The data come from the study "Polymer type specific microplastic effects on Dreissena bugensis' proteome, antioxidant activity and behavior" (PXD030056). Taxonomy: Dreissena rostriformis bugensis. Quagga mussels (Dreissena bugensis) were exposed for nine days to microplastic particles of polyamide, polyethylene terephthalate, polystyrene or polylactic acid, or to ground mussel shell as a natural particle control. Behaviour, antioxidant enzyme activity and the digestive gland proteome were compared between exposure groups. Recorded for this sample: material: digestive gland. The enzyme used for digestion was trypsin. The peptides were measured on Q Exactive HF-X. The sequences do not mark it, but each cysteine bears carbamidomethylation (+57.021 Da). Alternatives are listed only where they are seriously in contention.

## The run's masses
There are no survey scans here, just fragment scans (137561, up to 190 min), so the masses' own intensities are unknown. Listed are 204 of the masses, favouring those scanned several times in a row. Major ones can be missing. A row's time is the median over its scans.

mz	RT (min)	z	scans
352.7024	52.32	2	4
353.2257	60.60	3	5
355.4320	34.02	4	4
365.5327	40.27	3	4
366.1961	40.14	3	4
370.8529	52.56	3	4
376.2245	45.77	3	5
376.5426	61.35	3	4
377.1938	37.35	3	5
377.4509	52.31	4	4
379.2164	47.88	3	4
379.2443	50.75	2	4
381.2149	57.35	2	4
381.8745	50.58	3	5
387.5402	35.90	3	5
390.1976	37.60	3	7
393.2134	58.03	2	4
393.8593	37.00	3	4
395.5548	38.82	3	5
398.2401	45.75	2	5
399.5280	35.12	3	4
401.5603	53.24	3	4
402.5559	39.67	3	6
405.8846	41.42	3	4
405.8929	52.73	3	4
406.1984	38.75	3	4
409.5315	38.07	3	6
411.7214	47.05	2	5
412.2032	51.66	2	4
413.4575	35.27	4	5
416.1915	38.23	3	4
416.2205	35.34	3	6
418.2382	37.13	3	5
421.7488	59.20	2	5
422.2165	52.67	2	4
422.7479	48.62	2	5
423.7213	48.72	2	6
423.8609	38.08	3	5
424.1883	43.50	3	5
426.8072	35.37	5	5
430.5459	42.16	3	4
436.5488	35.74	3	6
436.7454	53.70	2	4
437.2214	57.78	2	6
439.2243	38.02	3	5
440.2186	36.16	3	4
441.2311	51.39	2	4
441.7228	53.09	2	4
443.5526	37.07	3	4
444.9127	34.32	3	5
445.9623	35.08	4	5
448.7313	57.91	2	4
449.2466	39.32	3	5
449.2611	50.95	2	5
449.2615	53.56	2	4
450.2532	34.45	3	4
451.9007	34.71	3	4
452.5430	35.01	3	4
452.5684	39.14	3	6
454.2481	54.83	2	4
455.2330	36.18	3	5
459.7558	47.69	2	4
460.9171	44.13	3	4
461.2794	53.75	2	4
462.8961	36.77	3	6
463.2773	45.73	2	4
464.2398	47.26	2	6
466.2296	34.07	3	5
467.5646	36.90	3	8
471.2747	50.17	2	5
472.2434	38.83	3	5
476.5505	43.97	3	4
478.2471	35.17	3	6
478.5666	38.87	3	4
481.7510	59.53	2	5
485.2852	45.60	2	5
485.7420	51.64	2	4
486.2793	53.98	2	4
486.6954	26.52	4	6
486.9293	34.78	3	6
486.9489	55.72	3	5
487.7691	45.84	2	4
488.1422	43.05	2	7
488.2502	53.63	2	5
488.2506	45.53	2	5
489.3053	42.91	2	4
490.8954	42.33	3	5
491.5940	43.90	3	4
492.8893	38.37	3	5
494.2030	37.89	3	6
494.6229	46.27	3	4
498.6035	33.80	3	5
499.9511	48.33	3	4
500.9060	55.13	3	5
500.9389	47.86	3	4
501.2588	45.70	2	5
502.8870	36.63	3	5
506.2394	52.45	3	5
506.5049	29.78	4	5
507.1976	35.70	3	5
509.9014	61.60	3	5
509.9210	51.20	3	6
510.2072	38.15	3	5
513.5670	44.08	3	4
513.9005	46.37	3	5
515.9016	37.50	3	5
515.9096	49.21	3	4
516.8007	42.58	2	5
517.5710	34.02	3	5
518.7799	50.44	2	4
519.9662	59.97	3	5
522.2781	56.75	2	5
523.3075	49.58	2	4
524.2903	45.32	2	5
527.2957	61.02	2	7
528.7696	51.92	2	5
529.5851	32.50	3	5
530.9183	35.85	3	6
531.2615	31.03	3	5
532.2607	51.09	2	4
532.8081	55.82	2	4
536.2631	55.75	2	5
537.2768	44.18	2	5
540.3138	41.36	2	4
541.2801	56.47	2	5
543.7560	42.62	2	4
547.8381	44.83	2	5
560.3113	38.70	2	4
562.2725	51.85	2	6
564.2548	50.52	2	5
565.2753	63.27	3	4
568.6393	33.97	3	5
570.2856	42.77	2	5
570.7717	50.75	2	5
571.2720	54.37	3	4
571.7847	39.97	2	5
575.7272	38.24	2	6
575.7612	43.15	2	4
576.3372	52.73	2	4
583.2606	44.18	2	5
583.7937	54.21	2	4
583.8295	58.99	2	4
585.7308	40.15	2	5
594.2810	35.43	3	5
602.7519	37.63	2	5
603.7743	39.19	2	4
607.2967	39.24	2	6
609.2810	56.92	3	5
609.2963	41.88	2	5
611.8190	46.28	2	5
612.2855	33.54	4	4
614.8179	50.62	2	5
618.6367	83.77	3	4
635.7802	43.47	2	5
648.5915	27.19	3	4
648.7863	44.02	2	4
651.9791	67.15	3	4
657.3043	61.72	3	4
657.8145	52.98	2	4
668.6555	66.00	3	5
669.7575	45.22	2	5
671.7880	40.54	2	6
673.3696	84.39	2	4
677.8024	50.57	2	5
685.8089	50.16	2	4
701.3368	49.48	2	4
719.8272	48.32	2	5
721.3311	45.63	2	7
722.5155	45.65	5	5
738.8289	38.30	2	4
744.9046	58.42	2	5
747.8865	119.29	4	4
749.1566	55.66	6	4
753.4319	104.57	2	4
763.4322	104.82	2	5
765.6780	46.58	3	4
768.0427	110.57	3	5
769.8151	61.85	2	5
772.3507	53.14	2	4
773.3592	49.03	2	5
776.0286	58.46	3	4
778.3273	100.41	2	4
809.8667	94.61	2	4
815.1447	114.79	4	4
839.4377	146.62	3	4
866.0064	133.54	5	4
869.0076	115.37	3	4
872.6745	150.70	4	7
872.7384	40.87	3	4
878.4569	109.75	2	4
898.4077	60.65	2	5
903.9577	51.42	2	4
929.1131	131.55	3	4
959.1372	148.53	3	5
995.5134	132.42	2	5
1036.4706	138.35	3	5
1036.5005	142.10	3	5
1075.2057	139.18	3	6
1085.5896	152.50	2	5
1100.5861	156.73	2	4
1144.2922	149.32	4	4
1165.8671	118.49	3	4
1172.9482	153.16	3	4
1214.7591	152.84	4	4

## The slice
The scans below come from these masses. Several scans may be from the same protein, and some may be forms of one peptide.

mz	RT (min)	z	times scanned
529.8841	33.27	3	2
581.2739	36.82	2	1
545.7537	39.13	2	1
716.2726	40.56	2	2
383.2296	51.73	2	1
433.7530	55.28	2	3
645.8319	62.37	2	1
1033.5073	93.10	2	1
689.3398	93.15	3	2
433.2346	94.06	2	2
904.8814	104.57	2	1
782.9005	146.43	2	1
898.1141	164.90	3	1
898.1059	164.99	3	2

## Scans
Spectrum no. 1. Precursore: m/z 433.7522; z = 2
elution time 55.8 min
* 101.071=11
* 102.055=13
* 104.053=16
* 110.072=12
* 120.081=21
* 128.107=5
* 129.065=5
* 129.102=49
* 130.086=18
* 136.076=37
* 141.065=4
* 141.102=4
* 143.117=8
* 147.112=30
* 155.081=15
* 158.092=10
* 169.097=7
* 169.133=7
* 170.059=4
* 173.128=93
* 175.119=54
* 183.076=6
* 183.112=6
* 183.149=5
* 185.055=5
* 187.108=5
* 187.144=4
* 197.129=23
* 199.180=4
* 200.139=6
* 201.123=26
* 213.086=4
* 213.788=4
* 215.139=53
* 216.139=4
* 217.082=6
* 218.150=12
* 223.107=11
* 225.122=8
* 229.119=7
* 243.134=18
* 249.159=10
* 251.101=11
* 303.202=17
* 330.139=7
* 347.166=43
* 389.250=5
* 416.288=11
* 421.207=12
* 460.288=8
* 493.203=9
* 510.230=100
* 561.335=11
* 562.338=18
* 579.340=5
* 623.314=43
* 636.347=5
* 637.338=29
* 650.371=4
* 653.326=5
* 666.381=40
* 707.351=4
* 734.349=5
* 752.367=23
Annotated peaks: 147.112: y(1) | 303.202: y(3) | 416.288: y(4) | 666.381: y(6) | 201.123: b(2) | 129.102: y(1)-H2O | 130.086: y(1)-NH3 | 183.112: b(2)-H2O | 173.128: a(2) | 421.207: internal SYIG | 136.076: imm. Y
Match: TVSYIGVK
Reliability: 0.99

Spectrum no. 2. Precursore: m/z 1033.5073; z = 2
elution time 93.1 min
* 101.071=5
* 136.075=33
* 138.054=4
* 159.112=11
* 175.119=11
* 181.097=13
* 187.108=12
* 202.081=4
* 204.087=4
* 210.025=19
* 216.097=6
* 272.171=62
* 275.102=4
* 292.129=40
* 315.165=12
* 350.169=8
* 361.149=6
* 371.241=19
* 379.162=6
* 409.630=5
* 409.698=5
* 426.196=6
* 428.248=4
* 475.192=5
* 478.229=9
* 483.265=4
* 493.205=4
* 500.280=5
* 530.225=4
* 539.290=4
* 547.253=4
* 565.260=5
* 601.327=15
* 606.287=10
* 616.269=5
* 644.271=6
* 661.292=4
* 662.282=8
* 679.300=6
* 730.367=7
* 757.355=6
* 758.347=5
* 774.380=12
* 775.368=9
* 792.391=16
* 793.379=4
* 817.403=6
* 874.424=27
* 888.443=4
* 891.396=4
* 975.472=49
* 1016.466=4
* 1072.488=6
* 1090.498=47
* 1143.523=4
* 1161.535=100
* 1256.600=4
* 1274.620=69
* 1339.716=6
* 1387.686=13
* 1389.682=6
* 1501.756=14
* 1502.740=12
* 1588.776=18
Annotated peaks: 175.119: y(1) | 272.171: y(2) | 371.241: y(3) | 500.280: y(4) | 601.327: y(5) | 730.367: y(6) | 817.403: y(7) | 874.424: y(8) | 975.472: y(9) | 1090.498: y(10) | 1161.535: y(11) | 1274.620: y(12) | 1501.756: y(14) | 1588.776: y(15) | 187.108: b(2) | 350.169: b(3) | 478.229: b(4) | 565.260: b(5) | 679.300: b(6) | 792.391: b(7) | 1072.488: y(10)-H2O | 1143.523: y(11)-H2O | 1256.600: y(12)-H2O | 547.253: b(5)-H2O | 661.292: b(6)-H2O | 662.282: b(6)-NH3 | 774.380: b(7)-H2O | 888.443: b(8)-NH3 | 159.112: a(2) | 202.081: internal SN | 216.097: internal QS | 292.129: internal YQ | 315.165: internal SNL | 361.149: internal YQS-H2O | 379.162: internal YQS | 428.248: internal SNLL | 493.205: internal YQSN | 101.071: imm. Q | 136.075: imm. Y
Match: SVYQSNLLADTGSETEVPR
Reliability: 0.99

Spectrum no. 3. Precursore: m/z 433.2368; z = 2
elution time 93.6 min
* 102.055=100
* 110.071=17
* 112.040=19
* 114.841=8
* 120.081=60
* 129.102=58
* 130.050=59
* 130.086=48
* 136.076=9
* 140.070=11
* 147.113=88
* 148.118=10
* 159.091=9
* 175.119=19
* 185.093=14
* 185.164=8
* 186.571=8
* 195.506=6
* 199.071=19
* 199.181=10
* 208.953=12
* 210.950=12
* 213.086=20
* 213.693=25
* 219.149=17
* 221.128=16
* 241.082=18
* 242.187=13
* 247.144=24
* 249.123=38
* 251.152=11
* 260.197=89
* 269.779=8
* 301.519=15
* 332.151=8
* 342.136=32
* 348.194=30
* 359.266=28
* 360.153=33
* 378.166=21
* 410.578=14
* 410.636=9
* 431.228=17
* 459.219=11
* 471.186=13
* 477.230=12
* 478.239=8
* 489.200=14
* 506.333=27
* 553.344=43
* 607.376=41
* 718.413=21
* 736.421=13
Annotated peaks: 147.113: y(1) | 260.197: y(2) | 359.266: y(3) | 506.333: y(4) | 607.376: y(5) | 736.421: y(6) | 130.050: b(1) | 129.102: y(1)-H2O | 130.086: y(1)-NH3 | 242.187: y(2)-H2O | 718.413: y(6)-H2O | 241.082: b(2)-H2O | 489.200: b(4)-H2O | 102.055: a(1) | 219.149: internal FV-CO | 221.128: internal TF-CO | 247.144: internal FV | 249.123: internal TF | 348.194: internal TFV | 360.153: internal ETF-H2O | 378.166: internal ETF | 120.081: imm. F | 148.118: y(1) isotope
Match: [Acetyl]-SETFVIK
Reliability: 0.50
Runners-up: [Acetyl]-SETFVLK, 0.50
I/L variants: identical fragment masses.

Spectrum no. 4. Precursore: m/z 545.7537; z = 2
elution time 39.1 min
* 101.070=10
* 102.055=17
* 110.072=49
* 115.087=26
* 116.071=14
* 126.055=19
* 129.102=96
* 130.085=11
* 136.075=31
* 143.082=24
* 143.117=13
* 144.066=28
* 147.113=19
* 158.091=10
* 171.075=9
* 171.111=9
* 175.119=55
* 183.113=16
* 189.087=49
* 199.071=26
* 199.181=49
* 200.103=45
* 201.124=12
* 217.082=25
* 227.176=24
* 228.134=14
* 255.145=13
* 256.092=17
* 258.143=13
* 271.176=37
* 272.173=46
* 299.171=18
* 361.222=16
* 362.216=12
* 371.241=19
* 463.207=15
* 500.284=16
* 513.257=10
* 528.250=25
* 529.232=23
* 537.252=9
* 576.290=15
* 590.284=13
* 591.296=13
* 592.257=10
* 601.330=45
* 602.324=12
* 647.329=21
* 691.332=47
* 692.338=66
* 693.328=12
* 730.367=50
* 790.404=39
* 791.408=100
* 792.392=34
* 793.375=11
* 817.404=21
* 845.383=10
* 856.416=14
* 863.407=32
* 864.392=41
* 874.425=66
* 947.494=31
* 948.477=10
Compared with scan 2, the neutral mass is about 975.51 Da lighter. The peaks in common include scan 2's y(1), y(2), y(3), y(4), y(5), y(6), y(7) and y(8).
Annotated peaks: 175.119: y(1) | 272.173: y(2) | 371.241: y(3) | 500.284: y(4) | 601.330: y(5) | 730.367: y(6) | 817.404: y(7) | 874.425: y(8) | 217.082: b(2) | 158.091: y(1)-NH3 | 255.145: y(2)-NH3 | 856.416: y(8)-H2O | 199.071: b(2)-H2O | 256.092: b(3)-H2O | 189.087: a(2) | 102.055: imm. E
Match: DTGSETEVPR
Reliability: 0.99

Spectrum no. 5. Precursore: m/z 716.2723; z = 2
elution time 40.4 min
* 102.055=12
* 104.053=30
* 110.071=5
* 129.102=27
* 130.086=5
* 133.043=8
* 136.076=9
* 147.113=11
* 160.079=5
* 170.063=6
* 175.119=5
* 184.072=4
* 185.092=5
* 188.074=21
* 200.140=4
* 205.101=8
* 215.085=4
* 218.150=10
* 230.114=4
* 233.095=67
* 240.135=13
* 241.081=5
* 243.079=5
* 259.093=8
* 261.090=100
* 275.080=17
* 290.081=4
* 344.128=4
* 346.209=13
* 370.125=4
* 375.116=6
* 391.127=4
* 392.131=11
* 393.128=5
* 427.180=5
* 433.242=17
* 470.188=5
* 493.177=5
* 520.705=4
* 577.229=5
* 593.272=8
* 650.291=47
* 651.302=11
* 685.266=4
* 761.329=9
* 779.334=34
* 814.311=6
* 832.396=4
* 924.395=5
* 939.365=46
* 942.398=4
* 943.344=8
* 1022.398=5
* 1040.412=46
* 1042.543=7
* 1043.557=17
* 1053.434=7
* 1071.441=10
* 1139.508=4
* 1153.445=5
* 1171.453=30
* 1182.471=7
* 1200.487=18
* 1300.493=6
Annotated peaks: 147.113: y(1) | 218.150: y(2) | 346.209: y(4) | 433.242: y(5) | 593.272: y(6) | 650.291: y(7) | 779.334: y(8) | 939.365: y(9) | 470.188: y(9)++ | 1040.412: y(10) | 520.705: y(10)++ | 1171.453: y(11) | 1300.493: y(12) | 261.090: b(2) | 392.131: b(3) | 493.177: b(4) | 129.102: y(1)-H2O | 130.086: y(1)-NH3 | 200.140: y(2)-H2O | 761.329: y(8)-H2O | 1022.398: y(10)-H2O | 1153.445: y(11)-H2O | 577.229: y(11)-H2O++ | 243.079: b(2)-H2O | 233.095: a(2) | 290.081: internal CE | 375.116: internal MTC-H2O | 391.127: internal TCE | 393.128: internal MTC | 102.055: imm. E | 104.053: imm. M | 133.043: imm. C(cam)
Match: MEMTCEGCSGAAK
Reliability: 0.99

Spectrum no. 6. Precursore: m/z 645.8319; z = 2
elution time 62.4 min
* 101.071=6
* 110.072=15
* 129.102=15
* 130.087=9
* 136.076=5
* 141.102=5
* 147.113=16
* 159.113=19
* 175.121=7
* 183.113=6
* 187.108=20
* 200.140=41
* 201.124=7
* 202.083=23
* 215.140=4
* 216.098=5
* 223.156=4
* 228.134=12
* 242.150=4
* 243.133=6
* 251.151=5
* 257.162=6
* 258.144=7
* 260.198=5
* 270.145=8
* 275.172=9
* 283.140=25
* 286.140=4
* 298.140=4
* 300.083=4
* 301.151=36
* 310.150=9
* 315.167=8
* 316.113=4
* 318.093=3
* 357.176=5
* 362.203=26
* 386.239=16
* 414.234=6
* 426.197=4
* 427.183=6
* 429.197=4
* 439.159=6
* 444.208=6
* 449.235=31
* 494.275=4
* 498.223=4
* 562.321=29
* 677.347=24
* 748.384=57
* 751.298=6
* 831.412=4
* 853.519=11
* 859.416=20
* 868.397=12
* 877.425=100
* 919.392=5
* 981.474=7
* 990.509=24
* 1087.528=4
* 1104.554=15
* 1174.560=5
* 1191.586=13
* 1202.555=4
Annotated peaks: no assignments
Match: not identified

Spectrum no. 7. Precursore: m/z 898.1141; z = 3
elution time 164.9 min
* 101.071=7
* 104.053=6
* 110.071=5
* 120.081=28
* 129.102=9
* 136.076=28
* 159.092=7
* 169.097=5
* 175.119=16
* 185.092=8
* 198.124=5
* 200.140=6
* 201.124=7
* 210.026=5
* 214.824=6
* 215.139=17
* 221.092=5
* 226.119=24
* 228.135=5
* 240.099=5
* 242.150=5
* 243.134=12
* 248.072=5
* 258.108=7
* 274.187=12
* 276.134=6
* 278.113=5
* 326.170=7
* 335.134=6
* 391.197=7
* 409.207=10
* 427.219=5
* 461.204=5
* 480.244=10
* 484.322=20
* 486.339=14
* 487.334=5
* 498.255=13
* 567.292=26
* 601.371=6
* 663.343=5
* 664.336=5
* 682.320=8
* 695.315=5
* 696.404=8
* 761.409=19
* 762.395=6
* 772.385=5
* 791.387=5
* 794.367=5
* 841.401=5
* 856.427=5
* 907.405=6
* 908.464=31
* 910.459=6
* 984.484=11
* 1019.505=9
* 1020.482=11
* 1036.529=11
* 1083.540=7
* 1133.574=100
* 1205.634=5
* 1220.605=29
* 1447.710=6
Annotated peaks: 175.119: y(1) | 274.187: y(2) | 486.339: y(4) | 601.371: y(5) | 761.409: y(6) | 908.464: y(7) | 1036.529: y(8) | 1133.574: y(9) | 567.292: y(9)++ | 1220.605: y(10) | 243.134: b(2) | 663.343: b(6) | 791.387: b(7) | 1019.505: y(8)-NH3 | 326.170: b(3)-H2O | 427.219: b(4)-H2O | 498.255: b(5)-H2O | 215.139: a(2) | 185.092: internal SP | 198.124: internal PQ-CO | 200.140: internal NL-CO | 201.124: internal LS | 221.092: internal GY | 226.119: internal PQ | 228.135: internal NL | 276.134: internal FQ | 278.113: internal YN | 335.134: internal GYN | 391.197: internal YNL | 101.071: imm. Q | 120.081: imm. F | 136.076: imm. Y
Match: ELTTAFQSFGYNLSPQFCDLVVR
Reliability: 0.90

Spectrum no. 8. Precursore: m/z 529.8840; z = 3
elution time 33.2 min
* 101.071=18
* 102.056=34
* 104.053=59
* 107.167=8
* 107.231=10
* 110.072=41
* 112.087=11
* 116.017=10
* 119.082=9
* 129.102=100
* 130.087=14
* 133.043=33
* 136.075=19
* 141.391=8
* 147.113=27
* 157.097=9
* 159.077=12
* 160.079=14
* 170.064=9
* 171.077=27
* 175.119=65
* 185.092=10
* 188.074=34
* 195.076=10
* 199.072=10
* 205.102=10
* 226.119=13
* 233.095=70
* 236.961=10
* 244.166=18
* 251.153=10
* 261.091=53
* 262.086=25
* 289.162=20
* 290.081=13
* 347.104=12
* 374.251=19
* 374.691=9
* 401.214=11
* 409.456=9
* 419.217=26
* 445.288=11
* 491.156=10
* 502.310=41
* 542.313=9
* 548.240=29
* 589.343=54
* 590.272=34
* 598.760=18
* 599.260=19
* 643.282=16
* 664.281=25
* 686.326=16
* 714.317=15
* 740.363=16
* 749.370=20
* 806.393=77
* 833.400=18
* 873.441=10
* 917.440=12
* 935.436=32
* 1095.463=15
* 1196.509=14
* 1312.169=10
Relative to scan 5, the neutral mass is about 156.10 Da heavier. Recurring here: that scan's b(2). Moved by the same mass: scan 5's y(2) to 374.251 (y(3) here), y(4) to 502.310 (y(5) here), y(5) to 589.343 (y(6) here), y(6) to 749.370 (y(7) here), y(7) to 806.393 (y(8) here).
Annotated peaks: 175.119: y(1) | 374.251: y(3) | 445.288: y(4) | 502.310: y(5) | 589.343: y(6) | 749.370: y(7) | 806.393: y(8) | 935.436: y(9) | 1095.463: y(10) | 548.240: y(10)++ | 1196.509: y(11) | 598.760: y(11)++ | 664.281: y(12)++ | 261.091: b(2) | 233.095: a(2) | 262.086: internal TC | 290.081: internal CE | 347.104: internal CEG | 102.056: imm. E | 104.053: imm. M | 112.087: imm. R-NH3 | 133.043: imm. C(cam) | 599.260: y(11)++ isotope
Match: MEMTCEGCSGAAKR
Reliability: 0.99

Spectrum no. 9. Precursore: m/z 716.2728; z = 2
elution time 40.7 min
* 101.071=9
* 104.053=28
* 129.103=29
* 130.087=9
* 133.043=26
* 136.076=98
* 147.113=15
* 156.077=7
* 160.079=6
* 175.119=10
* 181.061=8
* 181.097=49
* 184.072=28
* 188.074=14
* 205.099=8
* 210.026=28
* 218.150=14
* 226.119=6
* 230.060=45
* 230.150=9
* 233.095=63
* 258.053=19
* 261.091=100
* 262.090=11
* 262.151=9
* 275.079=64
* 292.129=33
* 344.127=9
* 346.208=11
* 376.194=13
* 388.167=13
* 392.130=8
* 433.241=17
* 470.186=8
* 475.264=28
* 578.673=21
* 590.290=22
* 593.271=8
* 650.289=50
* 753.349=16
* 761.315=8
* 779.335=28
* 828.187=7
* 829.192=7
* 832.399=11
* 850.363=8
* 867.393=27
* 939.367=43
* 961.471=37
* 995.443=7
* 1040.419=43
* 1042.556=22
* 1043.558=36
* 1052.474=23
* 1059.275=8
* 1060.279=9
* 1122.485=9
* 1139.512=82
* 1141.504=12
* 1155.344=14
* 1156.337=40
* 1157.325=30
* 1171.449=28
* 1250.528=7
The same precursor as scan 5 and at about the same time. Recurring here: scan 5's y(5), y(6), y(7), y(8), y(9), y(9)++, y(10) and y(11).
Annotated peaks: 147.113: y(1) | 218.150: y(2) | 346.208: y(4) | 433.241: y(5) | 593.271: y(6) | 650.289: y(7) | 779.335: y(8) | 939.367: y(9) | 470.186: y(9)++ | 1040.419: y(10) | 1171.449: y(11) | 261.091: b(2) | 392.130: b(3) | 129.103: y(1)-H2O | 130.087: y(1)-NH3 | 233.095: a(2) | 104.053: imm. M | 133.043: imm. C(cam)
Match: MEMTCEGCSGAAK
Reliability: 0.99

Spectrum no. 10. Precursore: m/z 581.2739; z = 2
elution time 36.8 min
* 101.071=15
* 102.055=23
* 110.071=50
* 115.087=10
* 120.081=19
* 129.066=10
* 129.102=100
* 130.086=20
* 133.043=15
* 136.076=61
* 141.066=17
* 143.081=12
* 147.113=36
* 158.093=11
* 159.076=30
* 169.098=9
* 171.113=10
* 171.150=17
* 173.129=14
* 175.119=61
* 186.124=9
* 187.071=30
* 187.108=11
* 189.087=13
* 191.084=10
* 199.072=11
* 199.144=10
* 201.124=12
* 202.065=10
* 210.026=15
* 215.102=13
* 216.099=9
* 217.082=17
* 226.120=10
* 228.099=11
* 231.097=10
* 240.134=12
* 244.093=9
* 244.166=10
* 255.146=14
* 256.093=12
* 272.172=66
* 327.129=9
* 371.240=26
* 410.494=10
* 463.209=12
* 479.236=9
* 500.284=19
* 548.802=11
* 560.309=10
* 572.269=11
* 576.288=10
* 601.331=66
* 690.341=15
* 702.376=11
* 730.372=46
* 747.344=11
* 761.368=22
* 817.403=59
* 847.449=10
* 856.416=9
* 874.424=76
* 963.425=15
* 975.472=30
Compared with scan 4, the neutral mass is about 71.04 Da heavier. The peaks in common include scan 4's y(1), y(2), y(3), y(4), y(5), y(6), y(7) and y(8).
Annotated peaks: 175.119: y(1) | 272.172: y(2) | 371.240: y(3) | 500.284: y(4) | 601.331: y(5) | 730.372: y(6) | 817.403: y(7) | 874.424: y(8) | 975.472: y(9) | 187.071: b(2) | 158.093: y(1)-NH3 | 255.146: y(2)-NH3 | 856.416: y(8)-H2O | 479.236: y(9)-H2O++ | 327.129: b(4)-H2O | 159.076: a(2) | 572.269: precursor-H2O++ | 189.087: internal DT-CO | 199.072: internal DT-H2O | 217.082: internal DT | 231.097: internal ET | 102.055: imm. E
Match: ADTGSETEVPR
Reliability: 0.99

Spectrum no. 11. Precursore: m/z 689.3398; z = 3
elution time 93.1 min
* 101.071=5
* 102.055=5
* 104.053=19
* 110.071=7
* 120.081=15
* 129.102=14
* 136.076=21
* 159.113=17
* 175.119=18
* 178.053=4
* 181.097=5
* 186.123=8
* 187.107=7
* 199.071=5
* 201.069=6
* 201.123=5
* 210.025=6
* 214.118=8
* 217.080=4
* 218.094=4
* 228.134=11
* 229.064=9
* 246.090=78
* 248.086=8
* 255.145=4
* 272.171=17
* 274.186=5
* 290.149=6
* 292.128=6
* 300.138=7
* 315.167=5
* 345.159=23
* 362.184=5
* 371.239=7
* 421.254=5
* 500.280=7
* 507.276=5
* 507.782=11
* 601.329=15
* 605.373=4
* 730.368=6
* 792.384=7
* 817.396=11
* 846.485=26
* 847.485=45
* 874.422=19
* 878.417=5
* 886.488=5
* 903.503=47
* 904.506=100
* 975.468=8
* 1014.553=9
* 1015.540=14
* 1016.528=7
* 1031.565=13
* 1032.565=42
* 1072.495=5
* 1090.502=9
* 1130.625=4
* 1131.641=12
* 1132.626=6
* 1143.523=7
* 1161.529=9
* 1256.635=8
The same neutral mass as scan 2, at another charge and at about the same time. Shared peaks include that scan's y(4), y(5), y(6), y(7), y(8), y(9), y(10) and y(11).
Annotated peaks: 175.119: y(1) | 272.171: y(2) | 371.239: y(3) | 186.123: y(3)++ | 500.280: y(4) | 601.329: y(5) | 730.368: y(6) | 817.396: y(7) | 874.422: y(8) | 975.468: y(9) | 1090.502: y(10) | 1161.529: y(11) | 187.107: b(2) | 792.384: b(7) | 255.145: y(2)-NH3 | 1072.495: y(10)-H2O | 1143.523: y(11)-H2O | 159.113: a(2) | 315.167: internal SNL | 101.071: imm. Q | 102.055: imm. E | 136.076: imm. Y
Match: SVYQSNLLADTGSETEVPR
Reliability: 0.99

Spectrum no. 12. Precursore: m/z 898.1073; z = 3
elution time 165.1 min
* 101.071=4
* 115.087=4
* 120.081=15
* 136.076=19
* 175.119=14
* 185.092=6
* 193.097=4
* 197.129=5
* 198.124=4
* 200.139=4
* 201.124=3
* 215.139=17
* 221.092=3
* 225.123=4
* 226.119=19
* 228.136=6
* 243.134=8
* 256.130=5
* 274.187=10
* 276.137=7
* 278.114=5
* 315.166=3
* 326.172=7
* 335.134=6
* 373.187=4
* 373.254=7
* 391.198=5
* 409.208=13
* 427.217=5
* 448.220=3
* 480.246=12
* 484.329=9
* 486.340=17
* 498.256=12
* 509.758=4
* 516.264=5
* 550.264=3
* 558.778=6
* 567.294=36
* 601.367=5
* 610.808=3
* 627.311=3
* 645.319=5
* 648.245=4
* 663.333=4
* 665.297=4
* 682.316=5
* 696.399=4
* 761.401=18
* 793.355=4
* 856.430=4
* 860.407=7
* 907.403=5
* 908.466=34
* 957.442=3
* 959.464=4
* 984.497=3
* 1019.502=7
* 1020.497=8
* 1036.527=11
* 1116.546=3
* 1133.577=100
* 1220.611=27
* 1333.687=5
The same precursor as scan 7 and at about the same time. Shared peaks include that scan's y(4), y(5), y(6), y(7), y(8), y(9), y(9)++ and y(10).
Annotated peaks: 175.119: y(1) | 274.187: y(2) | 373.254: y(3) | 486.340: y(4) | 601.367: y(5) | 761.401: y(6) | 908.466: y(7) | 1036.527: y(8) | 1133.577: y(9) | 567.294: y(9)++ | 1220.611: y(10) | 610.808: y(10)++ | 1333.687: y(11) | 243.134: b(2) | 516.264: b(5) | 663.333: b(6) | 1019.502: y(8)-NH3 | 509.758: y(8)-H2O++ | 1116.546: y(9)-NH3 | 558.778: y(9)-NH3++ | 225.123: b(2)-H2O | 326.172: b(3)-H2O | 427.217: b(4)-H2O | 498.256: b(5)-H2O | 645.319: b(6)-H2O | 860.407: b(8)-H2O | 215.139: a(2) | 185.092: internal SP | 193.097: internal GY-CO | 198.124: internal PQ-CO | 200.139: internal NL-CO | 201.124: internal LS | 221.092: internal GY | 226.119: internal PQ | 228.136: internal NL | 276.137: internal FQ | 278.114: internal YN | 315.166: internal NLS | 335.134: internal GYN | 373.187: internal PQF | 391.198: internal YNL | 448.220: internal TAFQ | 648.245: internal PQFCD | 101.071: imm. Q | 120.081: imm. F | 136.076: imm. Y | 1020.497: y(8)-NH3 isotope
Match: ELTTAFQSFGYNLSPQFCDLVVR
Reliability: 0.99

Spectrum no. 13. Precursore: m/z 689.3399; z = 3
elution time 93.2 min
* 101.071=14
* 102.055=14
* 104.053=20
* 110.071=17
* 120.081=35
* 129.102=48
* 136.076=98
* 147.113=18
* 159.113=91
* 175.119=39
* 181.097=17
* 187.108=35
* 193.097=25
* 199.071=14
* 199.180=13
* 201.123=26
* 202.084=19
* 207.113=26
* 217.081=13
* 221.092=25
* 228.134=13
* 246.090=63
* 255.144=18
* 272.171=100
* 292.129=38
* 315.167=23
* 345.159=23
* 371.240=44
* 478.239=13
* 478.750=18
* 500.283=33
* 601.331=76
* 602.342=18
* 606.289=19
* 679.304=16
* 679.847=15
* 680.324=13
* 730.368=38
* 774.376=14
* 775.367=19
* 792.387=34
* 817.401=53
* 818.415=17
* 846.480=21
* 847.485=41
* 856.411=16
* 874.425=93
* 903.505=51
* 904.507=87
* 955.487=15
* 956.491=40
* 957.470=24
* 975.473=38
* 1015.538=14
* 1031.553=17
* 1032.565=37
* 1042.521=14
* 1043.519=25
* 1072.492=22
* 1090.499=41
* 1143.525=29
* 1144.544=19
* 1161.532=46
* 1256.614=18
The same precursor as scan 11 and at about the same time. Shared peaks include that scan's y(4), y(5), y(6), y(7), y(8), y(9), y(10) and y(11).
Annotated peaks: 175.119: y(1) | 272.171: y(2) | 371.240: y(3) | 500.283: y(4) | 601.331: y(5) | 730.368: y(6) | 817.401: y(7) | 874.425: y(8) | 975.473: y(9) | 1090.499: y(10) | 1161.532: y(11) | 187.108: b(2) | 679.304: b(6) | 792.387: b(7) | 255.144: y(2)-NH3 | 856.411: y(8)-H2O | 957.470: y(9)-H2O | 1072.492: y(10)-H2O | 1143.525: y(11)-H2O | 1256.614: y(12)-H2O | 774.376: b(7)-H2O | 775.367: b(7)-NH3 | 159.113: a(2) | 199.071: internal DT-H2O | 202.084: internal SN | 217.081: internal DT | 228.134: internal NL | 292.129: internal YQ | 315.167: internal SNL | 101.071: imm. Q | 102.055: imm. E | 136.076: imm. Y
Match: SVYQSNLLADTGSETEVPR
Reliability: 0.99

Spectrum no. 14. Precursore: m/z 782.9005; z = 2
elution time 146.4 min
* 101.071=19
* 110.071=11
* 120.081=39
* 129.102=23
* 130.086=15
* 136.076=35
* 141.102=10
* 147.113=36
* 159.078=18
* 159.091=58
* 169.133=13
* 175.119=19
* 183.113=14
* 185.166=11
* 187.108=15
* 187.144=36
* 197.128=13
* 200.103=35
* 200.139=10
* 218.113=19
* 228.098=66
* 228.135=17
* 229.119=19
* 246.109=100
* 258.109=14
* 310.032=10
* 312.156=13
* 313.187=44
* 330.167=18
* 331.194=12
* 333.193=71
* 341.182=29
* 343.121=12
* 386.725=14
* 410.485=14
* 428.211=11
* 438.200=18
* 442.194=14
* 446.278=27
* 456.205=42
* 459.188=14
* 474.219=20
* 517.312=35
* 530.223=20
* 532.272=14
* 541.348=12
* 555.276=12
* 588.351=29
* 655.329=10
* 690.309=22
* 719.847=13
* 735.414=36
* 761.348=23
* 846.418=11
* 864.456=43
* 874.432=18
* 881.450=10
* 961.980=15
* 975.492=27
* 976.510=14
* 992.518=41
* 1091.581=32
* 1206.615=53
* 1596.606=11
Annotated peaks: 147.113: y(1) | 333.193: y(2) | 446.278: y(3) | 517.312: y(4) | 588.351: y(5) | 735.414: y(6) | 864.456: y(7) | 992.518: y(8) | 1091.581: y(9) | 1206.615: y(10) | 246.109: b(3) | 474.219: b(5) | 129.102: y(1)-H2O | 130.086: y(1)-NH3 | 975.492: y(8)-NH3 | 228.098: b(3)-H2O | 341.182: b(4)-H2O | 456.205: b(5)-H2O | 555.276: b(6)-H2O | 218.113: a(3) | 159.078: internal GT | 200.139: internal VQ-CO | 228.135: internal VQ | 229.119: internal ID | 258.109: internal QE | 312.156: internal TID-H2O | 330.167: internal TID | 101.071: imm. Q | 120.081: imm. F | 159.091: imm. W
Match: SGTIDVQEFAALWK
Reliability: 0.99

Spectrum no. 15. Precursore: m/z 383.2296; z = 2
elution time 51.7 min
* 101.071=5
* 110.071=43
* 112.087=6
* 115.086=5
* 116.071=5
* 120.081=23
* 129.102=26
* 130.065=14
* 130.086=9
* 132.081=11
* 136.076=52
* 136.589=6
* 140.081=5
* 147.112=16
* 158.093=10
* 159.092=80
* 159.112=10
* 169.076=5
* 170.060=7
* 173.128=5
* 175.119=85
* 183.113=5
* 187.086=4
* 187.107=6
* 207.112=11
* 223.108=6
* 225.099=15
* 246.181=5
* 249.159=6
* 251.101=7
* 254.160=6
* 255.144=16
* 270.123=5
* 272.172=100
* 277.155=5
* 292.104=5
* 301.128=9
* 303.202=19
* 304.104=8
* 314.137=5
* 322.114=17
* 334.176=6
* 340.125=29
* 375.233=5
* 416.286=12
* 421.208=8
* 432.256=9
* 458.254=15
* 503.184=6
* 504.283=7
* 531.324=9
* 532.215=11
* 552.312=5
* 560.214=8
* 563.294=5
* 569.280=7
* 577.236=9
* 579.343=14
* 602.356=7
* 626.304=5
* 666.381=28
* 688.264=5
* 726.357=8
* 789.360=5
Compared with scan 1, the neutral mass is about 101.05 Da lighter. Shared peaks include that scan's y(1), y(3), y(4) and y(6).
Annotated peaks: 147.112: y(1) | 246.181: y(2) | 303.202: y(3) | 416.286: y(4) | 579.343: y(5) | 666.381: y(6) | 187.107: b(2) | 129.102: y(1)-H2O | 130.086: y(1)-NH3 | 159.112: a(2) | 136.076: imm. Y
Match: VSYIGVK
Reliability: 0.99

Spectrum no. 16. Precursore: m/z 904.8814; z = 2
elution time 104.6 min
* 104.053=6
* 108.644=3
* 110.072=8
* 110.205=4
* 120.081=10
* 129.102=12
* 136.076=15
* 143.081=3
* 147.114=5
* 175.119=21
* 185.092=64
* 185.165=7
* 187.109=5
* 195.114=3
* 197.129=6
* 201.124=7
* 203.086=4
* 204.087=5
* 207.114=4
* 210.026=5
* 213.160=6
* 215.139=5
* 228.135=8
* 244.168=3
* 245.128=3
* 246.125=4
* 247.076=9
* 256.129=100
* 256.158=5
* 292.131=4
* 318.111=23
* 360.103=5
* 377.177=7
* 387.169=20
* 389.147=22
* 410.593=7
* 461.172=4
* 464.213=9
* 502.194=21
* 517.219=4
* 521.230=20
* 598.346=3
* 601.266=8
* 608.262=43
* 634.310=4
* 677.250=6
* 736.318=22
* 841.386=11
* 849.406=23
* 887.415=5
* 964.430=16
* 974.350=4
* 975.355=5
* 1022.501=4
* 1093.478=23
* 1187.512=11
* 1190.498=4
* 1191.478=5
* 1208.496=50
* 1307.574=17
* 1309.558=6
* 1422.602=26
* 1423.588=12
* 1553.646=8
Annotated peaks: 175.119: y(1) | 377.177: y(3) | 464.213: y(4) | 521.230: y(5) | 608.262: y(6) | 736.318: y(7) | 849.406: y(8) | 964.430: y(9) | 1093.478: y(10) | 1208.496: y(11) | 1307.574: y(12) | 1422.602: y(13) | 1553.646: y(14) | 185.092: b(2) | 256.129: b(3) | 387.169: b(4) | 502.194: b(5) | 601.266: b(6) | 1190.498: y(11)-H2O | 1191.478: y(11)-NH3 | 228.135: a(3) | 143.081: internal AA | 203.086: internal AM | 247.076: internal MD | 318.111: internal AMD | 360.103: internal DED | 389.147: internal AAMD | 461.172: internal MDVD | 104.053: imm. M
Match: [Acetyl]-AAAMDVDEDLQSGSSDR
Reliability: 0.99

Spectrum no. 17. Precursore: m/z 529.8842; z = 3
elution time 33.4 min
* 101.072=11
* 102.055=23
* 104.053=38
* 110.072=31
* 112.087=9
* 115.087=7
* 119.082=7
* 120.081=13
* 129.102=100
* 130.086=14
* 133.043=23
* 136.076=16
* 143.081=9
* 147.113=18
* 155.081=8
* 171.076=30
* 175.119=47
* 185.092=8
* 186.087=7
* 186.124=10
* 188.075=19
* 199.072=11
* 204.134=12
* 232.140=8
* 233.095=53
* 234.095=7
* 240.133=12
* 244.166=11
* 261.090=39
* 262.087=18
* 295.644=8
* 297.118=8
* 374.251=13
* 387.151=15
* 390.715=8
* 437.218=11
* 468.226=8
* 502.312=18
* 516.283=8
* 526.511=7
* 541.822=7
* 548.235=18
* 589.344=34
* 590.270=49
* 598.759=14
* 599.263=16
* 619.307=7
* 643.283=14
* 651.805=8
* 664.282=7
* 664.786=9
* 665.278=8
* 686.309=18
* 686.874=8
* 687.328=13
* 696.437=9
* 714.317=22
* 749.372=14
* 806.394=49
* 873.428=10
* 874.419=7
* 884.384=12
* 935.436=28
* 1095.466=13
The same precursor as scan 8 and at about the same time. Recurring here: that scan's y(6), y(7), y(8), y(9), y(10), y(10)++, y(11)++ and y(12)++.
Annotated peaks: 175.119: y(1) | 374.251: y(3) | 502.312: y(5) | 589.344: y(6) | 749.372: y(7) | 806.394: y(8) | 935.436: y(9) | 468.226: y(9)++ | 1095.466: y(10) | 548.235: y(10)++ | 598.759: y(11)++ | 664.282: y(12)++ | 261.090: b(2) | 233.095: a(2) | 102.055: imm. E | 104.053: imm. M | 112.087: imm. R-NH3 | 133.043: imm. C(cam) | 599.263: y(11)++ isotope | 664.786: y(12)++ isotope
Match: MEMTCEGCSGAAKR
Reliability: 0.99

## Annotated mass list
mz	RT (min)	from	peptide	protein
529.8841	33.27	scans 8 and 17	MEMTCEGCSGAAKR	Copper transport protein ATOX1 (A0A9D4KM87)
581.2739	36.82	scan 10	ADTGSETEVPR	Lectin (A0A9D4LCY2)
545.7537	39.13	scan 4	DTGSETEVPR	Lectin (A0A9D4LCY2)
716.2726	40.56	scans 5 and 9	MEMTCEGCSGAAK	Copper transport protein ATOX1 (A0A9D4KM87)
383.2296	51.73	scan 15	VSYIGVK	Copper transport protein ATOX1 (A0A9D4KM87)
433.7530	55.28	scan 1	TVSYIGVK	Copper transport protein ATOX1 (A0A9D4KM87)
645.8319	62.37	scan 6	not assigned	-
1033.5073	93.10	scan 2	SVYQSNLLADTGSETEVPR	a variant or close relative of Lectin (A0A9D4LCY2)
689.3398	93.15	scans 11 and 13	SVYQSNLLADTGSETEVPR	a variant or close relative of Lectin (A0A9D4LCY2)
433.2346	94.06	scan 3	[Acetyl]-SETFVIK (I or L uncertain)	Lectin (A0A9D4LCY2)
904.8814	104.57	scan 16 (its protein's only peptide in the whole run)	[Acetyl]-AAAMDVDEDLQSGSSDR	RING-type domain-containing protein (A0A9D4IRW8) (rests on one peptide)
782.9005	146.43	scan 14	SGTIDVQEFAALWK	Peflin (A0A9D4LMS8)
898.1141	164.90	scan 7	ELTTAFQSFGYNLSPQFCDLVVR	Peflin (A0A9D4LMS8)
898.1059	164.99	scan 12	ELTTAFQSFGYNLSPQFCDLVVR	Peflin (A0A9D4LMS8)

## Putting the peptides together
- Scans 1, 5, 8, 9, 15 and 17: 4 peptides of Copper transport protein ATOX1 (DPMN_115649, A0A9D4KM87, Dreissena polymorpha). These scans cover residues 10-23 and 65-72 of its 73 residues.
- Scans 2, 3, 4, 10, 11 and 13: 4 peptides of Lectin (DPMN_098066, A0A9D4LCY2, Dreissena polymorpha) or of its close relatives.
- Scans 7, 12 and 14: 2 peptides of Peflin (DPMN_024587, A0A9D4LMS8, Dreissena polymorpha). These scans cover residues 182-195 and 219-241 of its 297 residues.